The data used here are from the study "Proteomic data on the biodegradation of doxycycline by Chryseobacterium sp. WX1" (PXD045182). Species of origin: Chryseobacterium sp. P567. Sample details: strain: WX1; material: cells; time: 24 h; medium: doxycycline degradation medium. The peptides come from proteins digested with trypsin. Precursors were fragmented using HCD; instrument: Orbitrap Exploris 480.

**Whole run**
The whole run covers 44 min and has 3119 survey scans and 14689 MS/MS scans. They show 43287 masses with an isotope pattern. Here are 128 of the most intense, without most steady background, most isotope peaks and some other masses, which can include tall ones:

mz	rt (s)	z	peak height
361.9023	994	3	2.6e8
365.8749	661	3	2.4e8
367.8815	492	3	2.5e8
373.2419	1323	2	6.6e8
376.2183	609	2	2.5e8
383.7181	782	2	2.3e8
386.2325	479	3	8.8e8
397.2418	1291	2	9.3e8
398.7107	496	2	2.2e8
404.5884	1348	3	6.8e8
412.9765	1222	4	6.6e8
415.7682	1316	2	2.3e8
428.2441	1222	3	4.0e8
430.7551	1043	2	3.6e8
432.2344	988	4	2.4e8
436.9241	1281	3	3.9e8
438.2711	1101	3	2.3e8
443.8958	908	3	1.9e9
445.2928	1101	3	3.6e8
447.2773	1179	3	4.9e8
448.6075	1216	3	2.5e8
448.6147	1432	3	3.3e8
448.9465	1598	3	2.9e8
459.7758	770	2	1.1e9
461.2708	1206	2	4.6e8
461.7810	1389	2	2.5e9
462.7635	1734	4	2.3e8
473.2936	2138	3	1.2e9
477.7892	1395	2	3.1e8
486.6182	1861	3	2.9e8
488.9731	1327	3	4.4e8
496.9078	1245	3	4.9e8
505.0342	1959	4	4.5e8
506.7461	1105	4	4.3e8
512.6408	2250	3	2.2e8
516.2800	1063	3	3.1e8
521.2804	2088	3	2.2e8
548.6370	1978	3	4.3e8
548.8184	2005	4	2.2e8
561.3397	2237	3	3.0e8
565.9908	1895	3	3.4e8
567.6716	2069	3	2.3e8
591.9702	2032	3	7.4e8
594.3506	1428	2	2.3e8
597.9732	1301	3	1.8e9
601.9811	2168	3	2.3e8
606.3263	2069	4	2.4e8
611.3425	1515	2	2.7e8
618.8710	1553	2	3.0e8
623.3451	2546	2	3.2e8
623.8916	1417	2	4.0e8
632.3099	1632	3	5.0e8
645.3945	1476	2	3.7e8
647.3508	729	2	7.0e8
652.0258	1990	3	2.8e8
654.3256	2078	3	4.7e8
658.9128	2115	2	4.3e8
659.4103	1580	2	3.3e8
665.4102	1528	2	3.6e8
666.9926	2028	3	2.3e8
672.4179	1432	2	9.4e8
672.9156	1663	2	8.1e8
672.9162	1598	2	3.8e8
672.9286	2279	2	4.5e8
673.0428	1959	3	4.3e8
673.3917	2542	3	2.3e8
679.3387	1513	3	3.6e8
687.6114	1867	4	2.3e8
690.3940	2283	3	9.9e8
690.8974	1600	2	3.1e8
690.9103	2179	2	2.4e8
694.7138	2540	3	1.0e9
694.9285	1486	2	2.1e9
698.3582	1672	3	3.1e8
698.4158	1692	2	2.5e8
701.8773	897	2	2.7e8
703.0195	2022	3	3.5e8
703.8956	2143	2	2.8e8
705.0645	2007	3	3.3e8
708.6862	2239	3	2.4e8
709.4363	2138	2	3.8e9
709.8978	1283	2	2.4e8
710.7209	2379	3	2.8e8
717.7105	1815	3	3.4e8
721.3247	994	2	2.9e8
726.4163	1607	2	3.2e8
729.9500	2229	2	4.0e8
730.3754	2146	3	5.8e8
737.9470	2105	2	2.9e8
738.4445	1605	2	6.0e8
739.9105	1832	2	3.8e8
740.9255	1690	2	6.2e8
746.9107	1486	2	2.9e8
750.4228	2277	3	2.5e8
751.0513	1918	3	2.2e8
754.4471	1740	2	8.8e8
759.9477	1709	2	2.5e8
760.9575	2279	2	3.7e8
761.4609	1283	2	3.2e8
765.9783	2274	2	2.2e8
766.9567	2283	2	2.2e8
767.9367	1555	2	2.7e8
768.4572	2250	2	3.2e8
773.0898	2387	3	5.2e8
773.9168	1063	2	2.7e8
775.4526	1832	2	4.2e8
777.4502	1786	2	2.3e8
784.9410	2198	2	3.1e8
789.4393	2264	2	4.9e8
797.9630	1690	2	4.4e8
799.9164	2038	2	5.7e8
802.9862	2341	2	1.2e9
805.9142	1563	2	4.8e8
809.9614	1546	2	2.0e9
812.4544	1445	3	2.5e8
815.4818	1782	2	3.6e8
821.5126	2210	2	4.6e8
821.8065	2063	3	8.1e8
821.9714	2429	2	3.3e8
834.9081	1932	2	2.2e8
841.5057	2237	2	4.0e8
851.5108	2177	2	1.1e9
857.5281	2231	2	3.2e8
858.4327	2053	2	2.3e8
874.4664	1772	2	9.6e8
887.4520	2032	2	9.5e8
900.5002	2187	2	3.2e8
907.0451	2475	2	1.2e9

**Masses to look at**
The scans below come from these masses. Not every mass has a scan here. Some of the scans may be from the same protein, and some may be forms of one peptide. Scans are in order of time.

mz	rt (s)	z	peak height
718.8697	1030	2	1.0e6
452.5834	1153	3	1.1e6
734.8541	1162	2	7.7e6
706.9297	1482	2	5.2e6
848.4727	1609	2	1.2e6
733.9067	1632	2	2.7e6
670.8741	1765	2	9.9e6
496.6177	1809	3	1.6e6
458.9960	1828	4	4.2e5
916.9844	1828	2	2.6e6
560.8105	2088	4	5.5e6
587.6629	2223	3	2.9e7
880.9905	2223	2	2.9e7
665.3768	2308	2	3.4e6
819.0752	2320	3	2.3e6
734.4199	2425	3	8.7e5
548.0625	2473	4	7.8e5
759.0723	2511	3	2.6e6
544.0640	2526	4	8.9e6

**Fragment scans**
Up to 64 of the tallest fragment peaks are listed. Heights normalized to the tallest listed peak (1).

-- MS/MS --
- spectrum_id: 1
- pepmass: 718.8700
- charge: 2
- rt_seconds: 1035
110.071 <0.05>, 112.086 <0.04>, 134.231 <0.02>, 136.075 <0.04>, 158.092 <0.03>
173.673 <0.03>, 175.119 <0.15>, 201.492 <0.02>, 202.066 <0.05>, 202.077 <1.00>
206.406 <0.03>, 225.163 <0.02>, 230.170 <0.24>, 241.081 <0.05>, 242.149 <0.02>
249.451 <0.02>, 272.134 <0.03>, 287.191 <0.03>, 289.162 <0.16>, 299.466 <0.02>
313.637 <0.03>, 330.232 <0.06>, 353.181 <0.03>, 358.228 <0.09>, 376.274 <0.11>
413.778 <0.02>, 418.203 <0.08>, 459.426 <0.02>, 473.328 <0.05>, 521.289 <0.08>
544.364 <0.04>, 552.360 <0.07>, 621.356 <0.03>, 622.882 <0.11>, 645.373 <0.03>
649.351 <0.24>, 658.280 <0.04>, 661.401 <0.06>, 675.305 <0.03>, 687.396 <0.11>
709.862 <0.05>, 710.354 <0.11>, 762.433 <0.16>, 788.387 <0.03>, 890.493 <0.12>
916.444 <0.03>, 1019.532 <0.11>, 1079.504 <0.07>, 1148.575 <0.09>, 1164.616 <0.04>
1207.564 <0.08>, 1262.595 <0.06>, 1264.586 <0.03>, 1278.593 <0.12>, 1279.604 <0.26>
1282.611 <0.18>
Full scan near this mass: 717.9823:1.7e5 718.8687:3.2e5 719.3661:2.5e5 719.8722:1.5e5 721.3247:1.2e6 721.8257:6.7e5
Match: (tmt)-GAYQLQEENR [99%]
Matched peaks:
175.119  y1
289.162  y2
418.203  y3
675.305  y5
788.387  y6
916.444  y7
1079.504  y8
287.191  b1
358.228  b2
521.289  b3
649.351  b4
762.433  b5
890.493  b6
1019.532  b7
1148.575  b8
158.092  y1-17
272.134  y2-17
658.280  y5-17
330.232  a2
621.356  a4
709.862  precursor-18(2+)
710.354  precursor-17(2+)
112.086  Imm-R-17
136.075  Imm-Y
230.170  intact tag

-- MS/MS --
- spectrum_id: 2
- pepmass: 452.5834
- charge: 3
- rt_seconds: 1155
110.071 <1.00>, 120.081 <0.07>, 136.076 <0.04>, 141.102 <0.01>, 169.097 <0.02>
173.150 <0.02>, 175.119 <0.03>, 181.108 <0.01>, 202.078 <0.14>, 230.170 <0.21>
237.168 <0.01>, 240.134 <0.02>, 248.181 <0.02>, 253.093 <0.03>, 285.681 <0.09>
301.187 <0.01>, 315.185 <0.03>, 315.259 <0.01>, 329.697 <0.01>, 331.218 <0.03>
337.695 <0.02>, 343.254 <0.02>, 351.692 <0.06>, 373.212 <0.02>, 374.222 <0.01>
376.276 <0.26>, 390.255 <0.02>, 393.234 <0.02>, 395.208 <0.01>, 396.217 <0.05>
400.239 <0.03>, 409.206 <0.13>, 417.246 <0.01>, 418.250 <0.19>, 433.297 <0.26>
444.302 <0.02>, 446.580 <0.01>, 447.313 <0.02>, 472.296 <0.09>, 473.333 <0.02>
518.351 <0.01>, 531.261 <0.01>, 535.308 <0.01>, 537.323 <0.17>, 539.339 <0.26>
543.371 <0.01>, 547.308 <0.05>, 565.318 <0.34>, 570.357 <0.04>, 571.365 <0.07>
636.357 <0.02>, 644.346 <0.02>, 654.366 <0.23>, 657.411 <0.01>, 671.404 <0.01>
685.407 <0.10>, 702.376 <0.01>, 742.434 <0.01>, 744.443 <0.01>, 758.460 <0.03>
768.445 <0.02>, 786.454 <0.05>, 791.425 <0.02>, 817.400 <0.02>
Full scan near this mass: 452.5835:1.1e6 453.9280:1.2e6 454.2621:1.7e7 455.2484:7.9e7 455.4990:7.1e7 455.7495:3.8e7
Match: (tmt)-TSFHDYK(tmt) [99%]
Matched peaks:
376.276  y1
539.339  y2
654.366  y3
791.425  y4
396.217  y4(2+)
331.218  b1
418.250  b2
565.318  b3
702.376  b4
351.692  b4(2+)
817.400  b5
409.206  b5(2+)
636.357  y3-18
400.239  b2-18
547.308  b3-18
390.255  a2
537.323  a3
446.580  precursor-18(3+)
253.093  HD internal
110.071  Imm-H
120.081  Imm-F
136.076  Imm-Y
230.170  intact tag

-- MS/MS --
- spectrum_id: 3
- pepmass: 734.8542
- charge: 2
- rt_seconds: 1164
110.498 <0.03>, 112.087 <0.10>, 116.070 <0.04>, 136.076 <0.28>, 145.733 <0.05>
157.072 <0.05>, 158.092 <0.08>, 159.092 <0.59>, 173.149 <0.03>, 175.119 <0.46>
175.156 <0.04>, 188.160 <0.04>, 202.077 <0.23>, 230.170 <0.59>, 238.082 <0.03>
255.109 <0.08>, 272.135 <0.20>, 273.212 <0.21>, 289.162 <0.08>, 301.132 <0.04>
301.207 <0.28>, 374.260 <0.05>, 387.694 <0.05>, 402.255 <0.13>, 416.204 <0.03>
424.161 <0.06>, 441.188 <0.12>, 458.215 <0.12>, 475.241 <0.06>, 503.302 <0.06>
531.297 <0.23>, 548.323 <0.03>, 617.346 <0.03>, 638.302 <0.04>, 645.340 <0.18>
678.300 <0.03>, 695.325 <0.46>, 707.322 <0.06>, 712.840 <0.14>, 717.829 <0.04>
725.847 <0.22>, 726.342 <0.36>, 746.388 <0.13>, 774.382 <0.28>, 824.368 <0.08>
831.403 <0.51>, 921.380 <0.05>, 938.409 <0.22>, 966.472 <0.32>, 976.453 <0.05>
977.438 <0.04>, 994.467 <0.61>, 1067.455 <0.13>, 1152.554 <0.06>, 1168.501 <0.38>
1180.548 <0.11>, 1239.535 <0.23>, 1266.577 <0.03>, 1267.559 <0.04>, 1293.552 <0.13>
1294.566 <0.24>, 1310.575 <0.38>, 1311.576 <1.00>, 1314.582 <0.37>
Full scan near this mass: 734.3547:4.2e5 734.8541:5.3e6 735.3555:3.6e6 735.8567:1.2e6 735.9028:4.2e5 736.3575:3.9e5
Match: (tmt)-ATENEGYWNR [99%]
Matched peaks:
175.119  y1
289.162  y2
475.241  y3
638.302  y4
695.325  y5
824.368  y6
938.409  y7
1067.455  y8
1168.501  y9
301.207  b1
402.255  b2
531.297  b3
645.340  b4
774.382  b5
831.403  b6
994.467  b7
1180.548  b8
158.092  y1-17
272.135  y2-17
458.215  y3-17
678.300  y5-17
921.380  y7-17
976.453  b7-18
977.438  b7-17
273.212  a1
374.260  a2
503.302  a3
617.346  a4
746.388  a5
966.472  a7
1152.554  a8
725.847  precursor-18(2+)
726.342  precursor-17(2+)
301.132  WN internal
112.087  Imm-R-17
136.076  Imm-Y
159.092  Imm-W
230.170  intact tag

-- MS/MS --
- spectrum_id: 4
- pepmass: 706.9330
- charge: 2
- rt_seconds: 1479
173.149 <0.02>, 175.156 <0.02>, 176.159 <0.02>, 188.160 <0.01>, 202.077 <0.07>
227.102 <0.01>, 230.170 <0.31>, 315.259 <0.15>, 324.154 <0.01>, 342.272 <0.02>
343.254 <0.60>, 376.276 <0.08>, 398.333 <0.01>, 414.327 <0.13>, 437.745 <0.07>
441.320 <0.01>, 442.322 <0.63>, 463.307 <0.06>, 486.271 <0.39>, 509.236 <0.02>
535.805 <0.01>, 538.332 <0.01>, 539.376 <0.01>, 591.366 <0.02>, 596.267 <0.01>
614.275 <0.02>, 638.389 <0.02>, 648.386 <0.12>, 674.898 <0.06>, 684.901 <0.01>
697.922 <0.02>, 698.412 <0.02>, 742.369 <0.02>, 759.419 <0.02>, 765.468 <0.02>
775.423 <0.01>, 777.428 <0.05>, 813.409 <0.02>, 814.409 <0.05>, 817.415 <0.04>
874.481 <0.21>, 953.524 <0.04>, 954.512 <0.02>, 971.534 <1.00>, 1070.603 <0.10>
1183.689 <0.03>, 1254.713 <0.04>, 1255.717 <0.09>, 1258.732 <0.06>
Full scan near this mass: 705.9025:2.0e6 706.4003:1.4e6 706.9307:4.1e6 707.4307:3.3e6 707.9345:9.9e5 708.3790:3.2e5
Match: (tmt)-LVPPEGQSK(tmt) [90%]
Matched peaks:
376.276  y1
463.307  y2
591.366  y3
648.386  y4
777.428  y5
874.481  y6
437.745  y6(2+)
971.534  y7
486.271  y7(2+)
1070.603  y8
535.805  y8(2+)
343.254  b1
442.322  b2
539.376  b3
765.468  b5
759.419  y5-18
953.524  y7-18
954.512  y7-17
315.259  a1
414.327  a2
697.922  precursor-18(2+)
698.412  precursor-17(2+)
227.102  PE internal
324.154  PPE internal
509.236  PPEGQ internal
596.267  PPEGQS internal
230.170  intact tag

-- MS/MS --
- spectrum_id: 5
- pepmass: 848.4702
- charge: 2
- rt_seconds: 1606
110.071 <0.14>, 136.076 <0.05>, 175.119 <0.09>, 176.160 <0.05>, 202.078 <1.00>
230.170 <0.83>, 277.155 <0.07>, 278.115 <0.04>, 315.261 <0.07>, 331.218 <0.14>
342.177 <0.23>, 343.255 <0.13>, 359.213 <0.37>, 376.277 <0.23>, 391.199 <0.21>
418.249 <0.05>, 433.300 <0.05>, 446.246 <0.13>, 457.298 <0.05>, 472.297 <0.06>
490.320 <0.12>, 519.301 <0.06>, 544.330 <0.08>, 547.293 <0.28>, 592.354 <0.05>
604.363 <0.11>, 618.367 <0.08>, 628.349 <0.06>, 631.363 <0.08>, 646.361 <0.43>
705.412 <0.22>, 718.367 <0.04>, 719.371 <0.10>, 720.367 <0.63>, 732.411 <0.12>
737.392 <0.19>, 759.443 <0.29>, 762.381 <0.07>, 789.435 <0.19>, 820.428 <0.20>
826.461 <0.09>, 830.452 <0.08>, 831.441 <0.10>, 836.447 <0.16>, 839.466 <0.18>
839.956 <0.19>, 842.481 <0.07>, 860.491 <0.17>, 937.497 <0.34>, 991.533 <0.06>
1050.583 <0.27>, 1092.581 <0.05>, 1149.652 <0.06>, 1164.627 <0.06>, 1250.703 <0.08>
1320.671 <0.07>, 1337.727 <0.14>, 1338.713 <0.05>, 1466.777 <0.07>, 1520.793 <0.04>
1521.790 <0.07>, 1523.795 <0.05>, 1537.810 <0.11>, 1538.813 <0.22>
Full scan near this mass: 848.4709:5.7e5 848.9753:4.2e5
Match: (tmt)-ESTVITMTNNK(tmt) [99%]
Matched peaks:
376.277  y1
490.320  y2
604.363  y3
705.412  y4
836.447  y5
937.497  y6
1050.583  y7
1149.652  y8
1250.703  y9
1337.727  y10
359.213  b1
446.246  b2
547.293  b3
646.361  b4
759.443  b5
860.491  b6
991.533  b7
1092.581  b8
1320.671  b10
628.349  b4-18
842.481  b6-18
331.218  a1
418.249  a2
519.301  a3
618.367  a4
839.466  precursor-18(2+)
839.956  precursor-17(2+)
230.170  intact tag

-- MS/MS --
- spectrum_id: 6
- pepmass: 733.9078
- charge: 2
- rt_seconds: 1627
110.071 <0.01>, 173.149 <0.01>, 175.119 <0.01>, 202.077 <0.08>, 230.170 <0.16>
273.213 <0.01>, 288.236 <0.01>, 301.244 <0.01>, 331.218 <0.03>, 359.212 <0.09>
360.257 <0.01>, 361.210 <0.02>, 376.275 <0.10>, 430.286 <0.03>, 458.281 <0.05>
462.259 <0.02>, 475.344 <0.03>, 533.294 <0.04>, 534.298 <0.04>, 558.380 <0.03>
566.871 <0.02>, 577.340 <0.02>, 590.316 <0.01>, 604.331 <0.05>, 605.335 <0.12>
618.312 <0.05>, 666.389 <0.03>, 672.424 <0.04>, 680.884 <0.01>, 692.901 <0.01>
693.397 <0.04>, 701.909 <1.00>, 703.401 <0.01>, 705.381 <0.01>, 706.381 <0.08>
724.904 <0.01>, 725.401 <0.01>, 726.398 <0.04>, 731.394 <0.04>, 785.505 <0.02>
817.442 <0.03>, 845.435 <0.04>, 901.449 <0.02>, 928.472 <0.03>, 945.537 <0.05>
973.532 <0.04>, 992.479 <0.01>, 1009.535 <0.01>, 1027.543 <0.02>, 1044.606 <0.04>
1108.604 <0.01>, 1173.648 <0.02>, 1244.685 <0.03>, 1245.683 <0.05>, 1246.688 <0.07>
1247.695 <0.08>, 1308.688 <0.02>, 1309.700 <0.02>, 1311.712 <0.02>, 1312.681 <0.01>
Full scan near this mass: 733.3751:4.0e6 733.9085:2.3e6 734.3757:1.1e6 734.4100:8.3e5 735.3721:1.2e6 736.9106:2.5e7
Match: (tmt)-EVC(cam)LNM(ox)VK(tmt) [99%]
Matched peaks:
376.275  y1
475.344  y2
1009.535  y6
1108.604  y7
359.212  b1
458.281  b2
618.312  b3
731.394  b4
845.435  b5
992.479  b6
558.380  y3-64
672.424  y4-64
785.505  y5-64
945.537  y6-64
1044.606  y7-64
928.472  b6-64
1027.543  b7-64
331.218  a1
430.286  a2
590.316  a3
703.401  a4
817.442  a5
701.909  precursor-64(2+)
724.904  precursor-18(2+)
725.401  precursor-17(2+)
230.170  intact tag

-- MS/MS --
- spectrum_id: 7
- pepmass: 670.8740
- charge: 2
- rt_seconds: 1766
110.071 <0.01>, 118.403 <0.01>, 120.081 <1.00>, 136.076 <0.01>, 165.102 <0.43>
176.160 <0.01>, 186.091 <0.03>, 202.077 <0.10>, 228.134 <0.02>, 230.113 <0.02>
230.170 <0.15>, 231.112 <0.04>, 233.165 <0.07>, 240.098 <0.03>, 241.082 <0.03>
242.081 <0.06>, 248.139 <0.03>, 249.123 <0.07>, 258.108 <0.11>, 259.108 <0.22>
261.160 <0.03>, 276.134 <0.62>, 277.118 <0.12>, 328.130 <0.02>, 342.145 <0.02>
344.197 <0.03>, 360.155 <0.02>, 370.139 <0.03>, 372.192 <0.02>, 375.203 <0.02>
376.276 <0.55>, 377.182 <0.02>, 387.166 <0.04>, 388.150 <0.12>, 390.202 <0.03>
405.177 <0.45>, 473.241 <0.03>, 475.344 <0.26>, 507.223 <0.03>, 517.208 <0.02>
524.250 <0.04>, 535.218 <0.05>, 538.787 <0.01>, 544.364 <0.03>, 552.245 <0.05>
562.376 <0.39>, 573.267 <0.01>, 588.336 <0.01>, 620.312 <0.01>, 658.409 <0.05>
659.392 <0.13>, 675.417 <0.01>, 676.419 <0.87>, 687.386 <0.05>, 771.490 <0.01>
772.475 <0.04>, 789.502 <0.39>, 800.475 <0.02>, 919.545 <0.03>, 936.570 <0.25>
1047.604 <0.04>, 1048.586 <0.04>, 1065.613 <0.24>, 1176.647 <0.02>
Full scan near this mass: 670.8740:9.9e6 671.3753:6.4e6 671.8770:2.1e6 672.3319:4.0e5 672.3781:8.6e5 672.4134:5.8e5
Match: FQEFINSVK(tmt) [99%]
Matched peaks:
376.276  y1
475.344  y2
562.376  y3
676.419  y4
789.502  y5
936.570  y6
1065.613  y7
276.134  b2
405.177  b3
552.245  b4
544.364  y3-18
658.409  y4-18
659.392  y4-17
771.490  y5-18
772.475  y5-17
919.545  y6-17
1047.604  y7-18
1048.586  y7-17
1176.647  y8-17
588.336  y8-18(2+)
259.108  b2-17
387.166  b3-18
388.150  b3-17
535.218  b4-17
248.139  a2
377.182  a3
524.250  a4
228.134  IN internal
230.113  QE-28 internal
233.165  FI-28 internal
240.098  QE-18 internal
249.123  EF-28 internal
258.108  QE internal
261.160  FI internal
277.118  EF internal
372.192  EFI-18 internal
375.203  FIN internal
390.202  EFI internal
120.081  Imm-F
230.170  intact tag

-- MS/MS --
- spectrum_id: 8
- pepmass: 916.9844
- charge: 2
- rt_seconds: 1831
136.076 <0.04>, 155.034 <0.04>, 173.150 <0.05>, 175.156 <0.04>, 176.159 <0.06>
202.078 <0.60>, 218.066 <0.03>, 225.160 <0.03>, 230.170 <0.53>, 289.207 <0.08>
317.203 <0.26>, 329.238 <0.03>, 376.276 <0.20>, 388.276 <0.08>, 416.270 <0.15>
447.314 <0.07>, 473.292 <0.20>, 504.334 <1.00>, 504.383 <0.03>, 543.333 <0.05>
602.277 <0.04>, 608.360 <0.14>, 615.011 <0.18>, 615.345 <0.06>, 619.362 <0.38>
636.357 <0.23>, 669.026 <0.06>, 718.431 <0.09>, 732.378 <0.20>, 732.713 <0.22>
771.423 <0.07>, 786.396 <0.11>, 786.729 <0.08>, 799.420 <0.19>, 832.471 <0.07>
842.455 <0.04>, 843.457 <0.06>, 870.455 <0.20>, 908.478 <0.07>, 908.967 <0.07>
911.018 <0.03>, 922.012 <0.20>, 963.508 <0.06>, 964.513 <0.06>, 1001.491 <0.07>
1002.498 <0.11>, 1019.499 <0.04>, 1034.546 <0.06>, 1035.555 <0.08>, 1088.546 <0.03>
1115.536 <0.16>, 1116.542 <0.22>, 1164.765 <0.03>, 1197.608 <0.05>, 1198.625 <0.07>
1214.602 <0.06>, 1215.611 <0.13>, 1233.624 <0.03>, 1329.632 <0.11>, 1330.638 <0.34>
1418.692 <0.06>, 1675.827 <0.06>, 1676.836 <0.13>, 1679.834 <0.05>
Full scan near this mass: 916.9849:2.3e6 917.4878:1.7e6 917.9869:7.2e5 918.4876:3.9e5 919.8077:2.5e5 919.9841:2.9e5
Match: (tmt)-SVGYYAMNVN(deam)GAK(tmt) [99%]
Matched peaks:
376.276  y1
447.314  y2
504.334  y3
619.362  y4
718.431  y5
832.471  y6
963.508  y7
1034.546  y8
1197.608  y9
317.203  b1
416.270  b2
473.292  b3
636.357  b4
799.420  b5
870.455  b6
1001.491  b7
1115.536  b8
1214.602  b9
1329.632  b10
289.207  a1
388.276  a2
608.360  a4
771.423  a5
842.455  a6
908.478  precursor-17(2+)
136.076  Imm-Y
230.170  intact tag
964.513  y7 13C
1116.542  b8 13C

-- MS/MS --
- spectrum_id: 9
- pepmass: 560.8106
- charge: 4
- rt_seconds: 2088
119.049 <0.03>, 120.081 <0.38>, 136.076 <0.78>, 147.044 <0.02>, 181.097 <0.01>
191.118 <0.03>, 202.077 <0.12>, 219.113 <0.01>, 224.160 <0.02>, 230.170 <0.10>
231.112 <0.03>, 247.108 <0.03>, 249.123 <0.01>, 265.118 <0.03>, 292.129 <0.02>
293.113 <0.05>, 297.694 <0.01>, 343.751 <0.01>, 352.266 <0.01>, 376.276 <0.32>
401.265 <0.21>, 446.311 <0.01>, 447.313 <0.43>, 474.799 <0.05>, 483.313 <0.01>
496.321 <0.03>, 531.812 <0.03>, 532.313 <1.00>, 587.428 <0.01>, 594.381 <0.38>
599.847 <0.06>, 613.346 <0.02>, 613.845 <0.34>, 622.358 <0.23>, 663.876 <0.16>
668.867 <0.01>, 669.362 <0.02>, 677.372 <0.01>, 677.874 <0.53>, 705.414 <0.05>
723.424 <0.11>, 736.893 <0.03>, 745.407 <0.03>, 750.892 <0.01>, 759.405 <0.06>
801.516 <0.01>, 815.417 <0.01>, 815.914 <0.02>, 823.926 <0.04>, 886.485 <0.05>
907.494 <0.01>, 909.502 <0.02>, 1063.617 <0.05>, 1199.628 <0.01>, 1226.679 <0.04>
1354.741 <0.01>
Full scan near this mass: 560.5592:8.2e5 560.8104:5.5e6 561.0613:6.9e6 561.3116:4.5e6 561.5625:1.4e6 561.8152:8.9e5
Match: (tmt)-K(tmt)VDFDYQYEFAK(tmt) [99%]
Matched peaks:
376.276  y1
447.313  y2
224.160  y2(2+)
594.381  y3
297.694  y3(2+)
723.424  y4
886.485  y5
587.428  b1
343.751  b2(2+)
801.516  b3
401.265  b3(2+)
474.799  b4(2+)
1063.617  b5
532.313  b5(2+)
1226.679  b6
613.845  b6(2+)
1354.741  b7
677.874  b7(2+)
759.405  b8(2+)
823.926  b9(2+)
705.414  y4-18
668.867  b7-18(2+)
669.362  b7-17(2+)
750.892  b8-17(2+)
815.417  b9-17(2+)
191.118  FA-28 internal
219.113  FA internal
265.118  YE-28 internal
292.129  YQ internal
293.113  YE internal
120.081  Imm-F
136.076  Imm-Y
230.170  intact tag
815.914  b9-17(2+) 13C

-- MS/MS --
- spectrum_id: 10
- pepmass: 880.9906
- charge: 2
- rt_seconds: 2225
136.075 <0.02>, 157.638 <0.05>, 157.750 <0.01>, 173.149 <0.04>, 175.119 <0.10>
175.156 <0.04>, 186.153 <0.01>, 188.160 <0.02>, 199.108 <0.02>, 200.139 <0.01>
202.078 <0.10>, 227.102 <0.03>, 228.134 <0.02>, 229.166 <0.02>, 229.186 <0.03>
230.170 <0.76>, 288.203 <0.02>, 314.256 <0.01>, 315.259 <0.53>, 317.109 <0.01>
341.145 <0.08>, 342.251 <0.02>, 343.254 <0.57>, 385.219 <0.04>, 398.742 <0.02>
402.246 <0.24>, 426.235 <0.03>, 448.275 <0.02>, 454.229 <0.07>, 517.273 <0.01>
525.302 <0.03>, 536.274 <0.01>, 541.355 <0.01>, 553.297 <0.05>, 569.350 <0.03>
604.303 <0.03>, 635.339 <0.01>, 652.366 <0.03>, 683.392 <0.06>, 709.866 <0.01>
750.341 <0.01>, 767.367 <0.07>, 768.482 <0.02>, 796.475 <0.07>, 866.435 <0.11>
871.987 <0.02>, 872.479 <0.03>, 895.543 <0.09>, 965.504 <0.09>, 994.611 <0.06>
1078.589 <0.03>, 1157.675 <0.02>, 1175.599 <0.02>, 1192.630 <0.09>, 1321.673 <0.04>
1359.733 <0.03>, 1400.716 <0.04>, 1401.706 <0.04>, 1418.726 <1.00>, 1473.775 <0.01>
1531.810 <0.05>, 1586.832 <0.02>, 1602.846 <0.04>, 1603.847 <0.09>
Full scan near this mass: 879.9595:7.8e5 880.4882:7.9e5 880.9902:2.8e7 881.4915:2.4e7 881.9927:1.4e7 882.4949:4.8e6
Match: (tmt)-IPENLVVYSDNIR [99%]
Matched peaks:
175.119  y1
288.203  y2
402.246  y3
517.273  y4
604.303  y5
767.367  y6
866.435  y7
965.504  y8
1078.589  y9
1192.630  y10
1321.673  y11
1418.726  y12
709.866  y12(2+)
343.254  b1
569.350  b3
683.392  b4
796.475  b5
895.543  b6
994.611  b7
1157.675  b8
1359.733  b10
1473.775  b11
385.219  y3-17
750.341  y6-17
1175.599  y10-17
1400.716  y12-18
1401.706  y12-17
315.259  a1
541.355  a3
768.482  a5
871.987  precursor-18(2+)
872.479  precursor-17(2+)
199.108  PE-28 internal
200.139  NL-28 internal
227.102  PE internal
228.134  NL internal
317.109  SDN internal
341.145  PEN internal
454.229  PENL internal
553.297  PENLV internal
652.366  PENLVV internal
136.075  Imm-Y
230.170  intact tag

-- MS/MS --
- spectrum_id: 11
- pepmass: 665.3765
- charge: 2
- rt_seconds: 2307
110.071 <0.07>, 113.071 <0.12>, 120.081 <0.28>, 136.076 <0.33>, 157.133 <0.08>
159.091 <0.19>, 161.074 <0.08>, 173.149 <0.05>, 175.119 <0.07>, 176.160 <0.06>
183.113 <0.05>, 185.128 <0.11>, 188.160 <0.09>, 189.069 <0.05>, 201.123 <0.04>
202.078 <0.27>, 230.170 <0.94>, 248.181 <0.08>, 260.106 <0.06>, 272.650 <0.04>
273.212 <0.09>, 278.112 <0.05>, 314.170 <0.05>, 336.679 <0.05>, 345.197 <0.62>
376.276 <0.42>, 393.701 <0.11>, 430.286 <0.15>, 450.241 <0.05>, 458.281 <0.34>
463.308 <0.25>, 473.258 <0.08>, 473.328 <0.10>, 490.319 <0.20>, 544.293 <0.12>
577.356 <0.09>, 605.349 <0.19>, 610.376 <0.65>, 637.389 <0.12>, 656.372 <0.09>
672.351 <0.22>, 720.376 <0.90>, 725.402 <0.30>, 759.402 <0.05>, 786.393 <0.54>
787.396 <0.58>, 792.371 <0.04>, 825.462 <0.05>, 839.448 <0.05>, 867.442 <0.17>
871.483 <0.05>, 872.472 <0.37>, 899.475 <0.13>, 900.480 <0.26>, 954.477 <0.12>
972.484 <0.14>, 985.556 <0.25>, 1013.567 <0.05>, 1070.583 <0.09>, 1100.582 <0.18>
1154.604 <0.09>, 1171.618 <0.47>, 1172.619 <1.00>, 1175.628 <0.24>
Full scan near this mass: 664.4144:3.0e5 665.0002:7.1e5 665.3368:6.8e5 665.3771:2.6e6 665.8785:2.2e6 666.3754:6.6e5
Match: (tmt)-DLFDFSK(tmt) [99%]
Matched peaks:
376.276  y1
463.308  y2
610.376  y3
725.402  y4
872.472  y5
985.556  y6
345.197  b1
458.281  b2
605.349  b3
720.376  b4
867.442  b5
954.477  b6
430.286  a2
577.356  a3
839.448  a5
656.372  precursor-18(2+)
120.081  Imm-F
230.170  intact tag

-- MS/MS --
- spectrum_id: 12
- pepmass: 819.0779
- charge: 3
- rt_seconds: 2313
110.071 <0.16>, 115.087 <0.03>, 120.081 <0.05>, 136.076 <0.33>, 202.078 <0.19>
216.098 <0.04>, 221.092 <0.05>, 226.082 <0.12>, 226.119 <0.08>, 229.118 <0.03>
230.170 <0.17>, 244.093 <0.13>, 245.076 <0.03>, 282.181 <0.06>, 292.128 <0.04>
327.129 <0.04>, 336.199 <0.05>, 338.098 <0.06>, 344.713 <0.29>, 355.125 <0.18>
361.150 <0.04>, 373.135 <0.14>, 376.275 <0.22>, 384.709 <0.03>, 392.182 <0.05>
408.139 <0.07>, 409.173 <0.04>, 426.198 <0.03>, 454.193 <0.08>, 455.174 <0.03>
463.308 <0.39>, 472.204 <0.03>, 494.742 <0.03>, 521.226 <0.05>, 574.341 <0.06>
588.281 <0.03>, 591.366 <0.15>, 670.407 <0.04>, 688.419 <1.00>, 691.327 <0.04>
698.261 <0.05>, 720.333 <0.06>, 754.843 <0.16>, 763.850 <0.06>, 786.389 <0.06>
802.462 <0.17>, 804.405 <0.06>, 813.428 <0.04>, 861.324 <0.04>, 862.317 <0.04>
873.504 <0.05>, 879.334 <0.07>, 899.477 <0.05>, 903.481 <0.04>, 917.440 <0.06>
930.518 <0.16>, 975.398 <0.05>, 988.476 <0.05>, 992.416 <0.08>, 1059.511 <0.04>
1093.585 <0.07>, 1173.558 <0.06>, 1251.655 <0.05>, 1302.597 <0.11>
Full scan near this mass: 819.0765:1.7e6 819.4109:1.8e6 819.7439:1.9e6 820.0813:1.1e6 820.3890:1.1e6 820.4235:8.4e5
Match: ENEVEDYILVSAYGANPQSK(tmt) [99%]
Matched peaks:
376.275  y1
463.308  y2
591.366  y3
688.419  y4
344.713  y4(2+)
802.462  y5
873.504  y6
930.518  y7
1093.585  y8
1251.655  y10
244.093  b2
373.135  b3
472.204  b4
879.334  b7
992.416  b8
574.341  y3-17
670.407  y4-18
336.199  y4-17(2+)
226.082  b2-18
355.125  b3-18
454.193  b4-18
455.174  b4-17
698.261  b6-18
861.324  b7-18
862.317  b7-17
975.398  b8-17
216.098  a2
221.092  YG internal
226.119  PQ internal
229.118  EV internal
245.076  ED internal
292.128  AYG internal
392.182  DYI internal
408.139  EDY internal
521.226  EDYI internal
136.076  Imm-Y
230.170  intact tag

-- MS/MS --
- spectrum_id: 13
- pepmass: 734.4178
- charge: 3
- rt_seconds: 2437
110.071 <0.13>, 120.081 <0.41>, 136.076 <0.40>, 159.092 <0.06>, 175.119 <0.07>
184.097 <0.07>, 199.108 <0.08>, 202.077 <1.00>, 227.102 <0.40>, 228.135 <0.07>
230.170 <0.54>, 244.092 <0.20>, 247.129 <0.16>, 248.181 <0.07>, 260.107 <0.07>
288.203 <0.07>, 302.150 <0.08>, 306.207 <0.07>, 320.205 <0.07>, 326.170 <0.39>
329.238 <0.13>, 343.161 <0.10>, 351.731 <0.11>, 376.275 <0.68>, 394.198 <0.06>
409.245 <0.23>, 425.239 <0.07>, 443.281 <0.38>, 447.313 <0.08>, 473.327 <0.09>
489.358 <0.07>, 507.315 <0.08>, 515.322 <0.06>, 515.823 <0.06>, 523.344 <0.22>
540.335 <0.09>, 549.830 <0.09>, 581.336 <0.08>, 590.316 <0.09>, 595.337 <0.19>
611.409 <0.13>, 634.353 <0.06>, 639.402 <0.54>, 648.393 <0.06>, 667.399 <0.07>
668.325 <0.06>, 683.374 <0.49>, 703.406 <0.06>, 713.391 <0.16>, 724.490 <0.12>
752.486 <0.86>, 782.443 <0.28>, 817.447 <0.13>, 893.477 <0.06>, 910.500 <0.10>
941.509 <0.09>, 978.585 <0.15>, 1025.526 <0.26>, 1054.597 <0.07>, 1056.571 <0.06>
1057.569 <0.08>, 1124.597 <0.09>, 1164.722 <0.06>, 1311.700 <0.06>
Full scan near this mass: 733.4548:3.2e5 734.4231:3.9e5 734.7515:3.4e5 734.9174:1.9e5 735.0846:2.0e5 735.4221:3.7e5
Match: (tmt)-VNPVIPEVVN(deam)QVC(cam)FK(tmt) [90%]
Matched peaks:
376.275  y1
523.344  y2
683.374  y3
782.443  y4
910.500  y5
1025.526  y6
1124.597  y7
329.238  b1
443.281  b2
540.335  b3
639.402  b4
752.486  b5
978.585  b7
893.477  y5-17
611.409  a4
724.490  a5
199.108  PE-28 internal
227.102  PE internal
228.135  QV internal
244.092  N(deam)Q internal
260.107  VC(cam) internal
326.170  PEV internal
343.161  VN(deam)Q internal
425.239  PEVV internal
668.325  PEVVN(deam)Q internal
120.081  Imm-F
230.170  intact tag

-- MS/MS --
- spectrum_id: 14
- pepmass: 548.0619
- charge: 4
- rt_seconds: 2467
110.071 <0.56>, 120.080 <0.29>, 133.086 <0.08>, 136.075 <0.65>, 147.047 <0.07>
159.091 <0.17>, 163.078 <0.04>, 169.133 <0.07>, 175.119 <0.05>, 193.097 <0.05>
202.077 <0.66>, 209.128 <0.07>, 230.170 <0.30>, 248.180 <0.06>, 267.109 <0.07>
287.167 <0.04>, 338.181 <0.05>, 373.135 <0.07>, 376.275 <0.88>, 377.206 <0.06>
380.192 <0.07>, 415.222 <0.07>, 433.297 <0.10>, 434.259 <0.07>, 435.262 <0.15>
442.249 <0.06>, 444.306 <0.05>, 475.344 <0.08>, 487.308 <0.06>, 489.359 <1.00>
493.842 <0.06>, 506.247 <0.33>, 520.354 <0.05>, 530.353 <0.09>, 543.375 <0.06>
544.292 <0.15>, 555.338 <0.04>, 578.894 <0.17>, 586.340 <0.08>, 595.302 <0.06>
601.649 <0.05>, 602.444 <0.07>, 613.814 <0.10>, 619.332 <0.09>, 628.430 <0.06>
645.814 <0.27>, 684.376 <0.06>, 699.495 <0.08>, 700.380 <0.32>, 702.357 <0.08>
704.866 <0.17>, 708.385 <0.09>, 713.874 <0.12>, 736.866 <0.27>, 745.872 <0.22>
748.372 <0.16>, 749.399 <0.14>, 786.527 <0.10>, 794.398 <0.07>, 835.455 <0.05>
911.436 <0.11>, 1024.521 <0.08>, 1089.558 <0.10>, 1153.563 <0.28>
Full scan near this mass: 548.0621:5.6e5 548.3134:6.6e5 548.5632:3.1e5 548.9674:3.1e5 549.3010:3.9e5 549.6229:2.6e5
Match: (tmt)-M(ox)ELEYIEHLSPILK(tmt) [50%]; alternatively (tmt)-M(ox)ELEYIEHISPILK(tmt) [50%]
Leucine and isoleucine cannot be told apart here.
Matched peaks for the first candidate:
376.275  y1
489.359  y2
602.444  y3
699.495  y4
786.527  y5
377.206  b1
506.247  b2
619.332  b3
748.372  b4
911.436  b5
1024.521  b6
1153.563  b7
645.814  b8(2+)
702.357  b9(2+)
745.872  b10(2+)
794.398  b11(2+)
442.249  b2-64
684.376  b4-64
1089.558  b7-64
736.866  b10-18(2+)
267.109  EH internal
338.181  HLS internal
380.192  IEH internal
110.071  Imm-H
136.075  Imm-Y
230.170  intact tag

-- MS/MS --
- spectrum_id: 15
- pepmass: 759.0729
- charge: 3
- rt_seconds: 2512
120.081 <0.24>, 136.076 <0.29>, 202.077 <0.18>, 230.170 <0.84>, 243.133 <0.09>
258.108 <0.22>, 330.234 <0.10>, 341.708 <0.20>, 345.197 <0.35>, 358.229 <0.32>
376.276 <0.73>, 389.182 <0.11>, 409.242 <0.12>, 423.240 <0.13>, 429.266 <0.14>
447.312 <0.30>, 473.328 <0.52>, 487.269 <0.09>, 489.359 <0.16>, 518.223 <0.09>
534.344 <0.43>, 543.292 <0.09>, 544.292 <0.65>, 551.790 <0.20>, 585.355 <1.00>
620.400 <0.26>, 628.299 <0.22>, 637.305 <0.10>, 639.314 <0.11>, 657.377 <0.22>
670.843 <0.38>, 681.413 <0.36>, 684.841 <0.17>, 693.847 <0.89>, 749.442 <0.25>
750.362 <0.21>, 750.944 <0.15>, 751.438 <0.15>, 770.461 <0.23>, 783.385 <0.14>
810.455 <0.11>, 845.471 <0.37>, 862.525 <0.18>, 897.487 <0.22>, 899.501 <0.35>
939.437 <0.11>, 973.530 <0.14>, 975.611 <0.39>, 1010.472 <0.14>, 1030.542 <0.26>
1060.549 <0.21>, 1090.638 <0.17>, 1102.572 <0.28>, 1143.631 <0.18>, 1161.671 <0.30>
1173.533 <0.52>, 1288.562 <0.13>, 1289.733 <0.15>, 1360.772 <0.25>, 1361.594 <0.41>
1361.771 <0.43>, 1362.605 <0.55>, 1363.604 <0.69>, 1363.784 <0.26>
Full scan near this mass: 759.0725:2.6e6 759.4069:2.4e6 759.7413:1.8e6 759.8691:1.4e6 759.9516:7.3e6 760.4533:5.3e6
Match: (tmt)-FDQYFSSNLEIEVPK(tmt) selected as M+1 [35%]
Matched peaks:
376.276  y1
473.328  y2
783.385  b4
120.081  Imm-F
136.076  Imm-Y
230.170  intact tag

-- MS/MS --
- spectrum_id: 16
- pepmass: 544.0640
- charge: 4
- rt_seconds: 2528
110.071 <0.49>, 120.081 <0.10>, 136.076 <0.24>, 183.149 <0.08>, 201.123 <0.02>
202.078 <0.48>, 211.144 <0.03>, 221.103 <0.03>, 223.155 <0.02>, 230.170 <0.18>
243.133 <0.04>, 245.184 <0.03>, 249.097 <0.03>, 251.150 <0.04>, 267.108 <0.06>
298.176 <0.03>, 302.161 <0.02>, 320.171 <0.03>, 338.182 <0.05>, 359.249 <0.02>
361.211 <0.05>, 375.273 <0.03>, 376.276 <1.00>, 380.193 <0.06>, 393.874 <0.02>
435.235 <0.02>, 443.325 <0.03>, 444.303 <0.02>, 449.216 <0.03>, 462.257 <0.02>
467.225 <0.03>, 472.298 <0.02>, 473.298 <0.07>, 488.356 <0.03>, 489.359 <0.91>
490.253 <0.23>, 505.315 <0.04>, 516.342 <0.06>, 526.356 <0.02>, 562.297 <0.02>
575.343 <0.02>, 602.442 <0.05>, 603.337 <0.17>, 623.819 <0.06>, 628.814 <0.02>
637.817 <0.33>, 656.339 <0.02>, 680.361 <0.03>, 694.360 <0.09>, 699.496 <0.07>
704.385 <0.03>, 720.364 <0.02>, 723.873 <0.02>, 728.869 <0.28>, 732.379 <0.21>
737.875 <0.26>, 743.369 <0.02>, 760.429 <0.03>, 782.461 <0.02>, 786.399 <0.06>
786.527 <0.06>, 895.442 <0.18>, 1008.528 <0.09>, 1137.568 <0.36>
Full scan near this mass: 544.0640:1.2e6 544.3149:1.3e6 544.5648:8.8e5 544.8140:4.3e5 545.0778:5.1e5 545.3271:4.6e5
Match: (tmt)-MELEYIEHLSPILK(tmt) [50%]; alternatively (tmt)-MELEYIEHISPILK(tmt) [50%]
Leucine and isoleucine cannot be told apart here.
Matched peaks for the first candidate:
376.276  y1
489.359  y2
245.184  y2(2+)
602.442  y3
699.496  y4
786.527  y5
361.211  b1
490.253  b2
603.337  b3
732.379  b4
895.442  b5
1008.528  b6
1137.568  b7
637.817  b8(2+)
694.360  b9(2+)
737.875  b10(2+)
786.399  b11(2+)
359.249  y1-17
628.814  b8-18(2+)
728.869  b10-18(2+)
462.257  a2
575.343  a3
704.385  a4
183.149  PI-28 internal
201.123  LS internal
211.144  PI internal
223.155  HL-28 internal
243.133  EL internal
249.097  EH-18 internal
251.150  HL internal
267.108  EH internal
298.176  LSP internal
320.171  HLS-18 internal
338.182  HLS internal
380.193  IEH internal
435.235  HLSP internal
467.225  EHLS internal
110.071  Imm-H
136.076  Imm-Y
230.170  intact tag

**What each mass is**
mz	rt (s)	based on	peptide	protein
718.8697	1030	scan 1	(tmt)-GAYQLQEENR	Amidohydrolase (A0AAD1DU10)
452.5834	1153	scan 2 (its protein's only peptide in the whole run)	(tmt)-TSFHDYK(tmt)	AP endonuclease (A0A411DUC6) (rests on one peptide)
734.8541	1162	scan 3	(tmt)-ATENEGYWNR	DUF4836 family protein (A0A411DRQ7)
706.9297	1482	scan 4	(tmt)-LVPPEGQSK(tmt)	Amidohydrolase (A0AAD1DU10)
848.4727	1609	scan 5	(tmt)-ESTVITMTNNK(tmt)	histidine kinase (A0A411DKY7)
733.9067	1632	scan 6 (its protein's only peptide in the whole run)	(tmt)-EVC(cam)LNM(ox)VK(tmt)	aspA (rests on one peptide)
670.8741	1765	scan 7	FQEFINSVK(tmt)	DUF4836 family protein (A0A411DRQ7)
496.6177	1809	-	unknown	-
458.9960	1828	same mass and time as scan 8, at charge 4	(tmt)-SVGYYAMNVN(deam)GAK(tmt)	DUF4836 family protein (A0A411DRQ7)
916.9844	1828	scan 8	(tmt)-SVGYYAMNVN(deam)GAK(tmt)	DUF4836 family protein (A0A411DRQ7)
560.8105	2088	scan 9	(tmt)-K(tmt)VDFDYQYEFAK(tmt)	Semialdehyde dehydrogenase (A0A411DMZ3)
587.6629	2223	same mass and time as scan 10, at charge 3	(tmt)-IPENLVVYSDNIR	histidine kinase (A0A411DKY7)
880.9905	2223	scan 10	(tmt)-IPENLVVYSDNIR	histidine kinase (A0A411DKY7)
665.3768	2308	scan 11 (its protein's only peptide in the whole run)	(tmt)-DLFDFSK(tmt)	Protein-L-isoaspartate O-methyltransferase (A0AAD0YR69) (rests on one peptide)
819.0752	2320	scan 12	ENEVEDYILVSAYGANPQSK(tmt)	Semialdehyde dehydrogenase (A0A411DMZ3)
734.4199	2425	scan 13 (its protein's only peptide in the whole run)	(tmt)-VNPVIPEVVN(deam)QVC(cam)FK(tmt)	aspA (rests on one peptide)
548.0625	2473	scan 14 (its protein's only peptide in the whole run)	(tmt)-M(ox)ELEYIEHLSPILK(tmt) (I or L uncertain)	Phosphoheptose isomerase (A0A1Z3VY43) (rests on one peptide)
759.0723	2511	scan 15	(tmt)-FDQYFSSNLEIEVPK(tmt) selected as M+1 (only a guess)	DUF4836 family protein (A0A411DRQ7), if the peptide is right
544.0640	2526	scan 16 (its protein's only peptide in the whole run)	(tmt)-MELEYIEHLSPILK(tmt) (I or L uncertain)	Phosphoheptose isomerase (A0A1Z3VY43) (rests on one peptide)

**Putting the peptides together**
- Scans 1 and 4: 2 peptides of Amidohydrolase (EG352_02010, A0AAD1DU10, Chryseobacterium indologenes). These scans cover residues 338-346 and 518-527 of its 573 residues.
- Scans 3, 7 and 8: 3 peptides of DUF4836 family protein (EU348_18380, A0A411DRQ7, Chryseobacterium indologenes). These scans cover residues 109-117, 401-413 and 502-511 of its 672 residues. Scan 15 may belong here too.
- Scans 5 and 10: 2 peptides of histidine kinase (EU348_07435, A0A411DKY7, Chryseobacterium indologenes). These scans cover residues 198-208 and 444-456 of its 577 residues.
- Scans 6 and 13: 2 peptides of Aspartate ammonia-lyase (aspA, A0A411DQZ0, Chryseobacterium indologenes). These scans cover residues 326-340 and 397-404 of its 466 residues.
- Scans 9 and 12: 2 peptides of Semialdehyde dehydrogenase (EU348_11340, A0A411DMZ3, Chryseobacterium indologenes). These scans cover residues 85-96 and 100-119 of its 218 residues.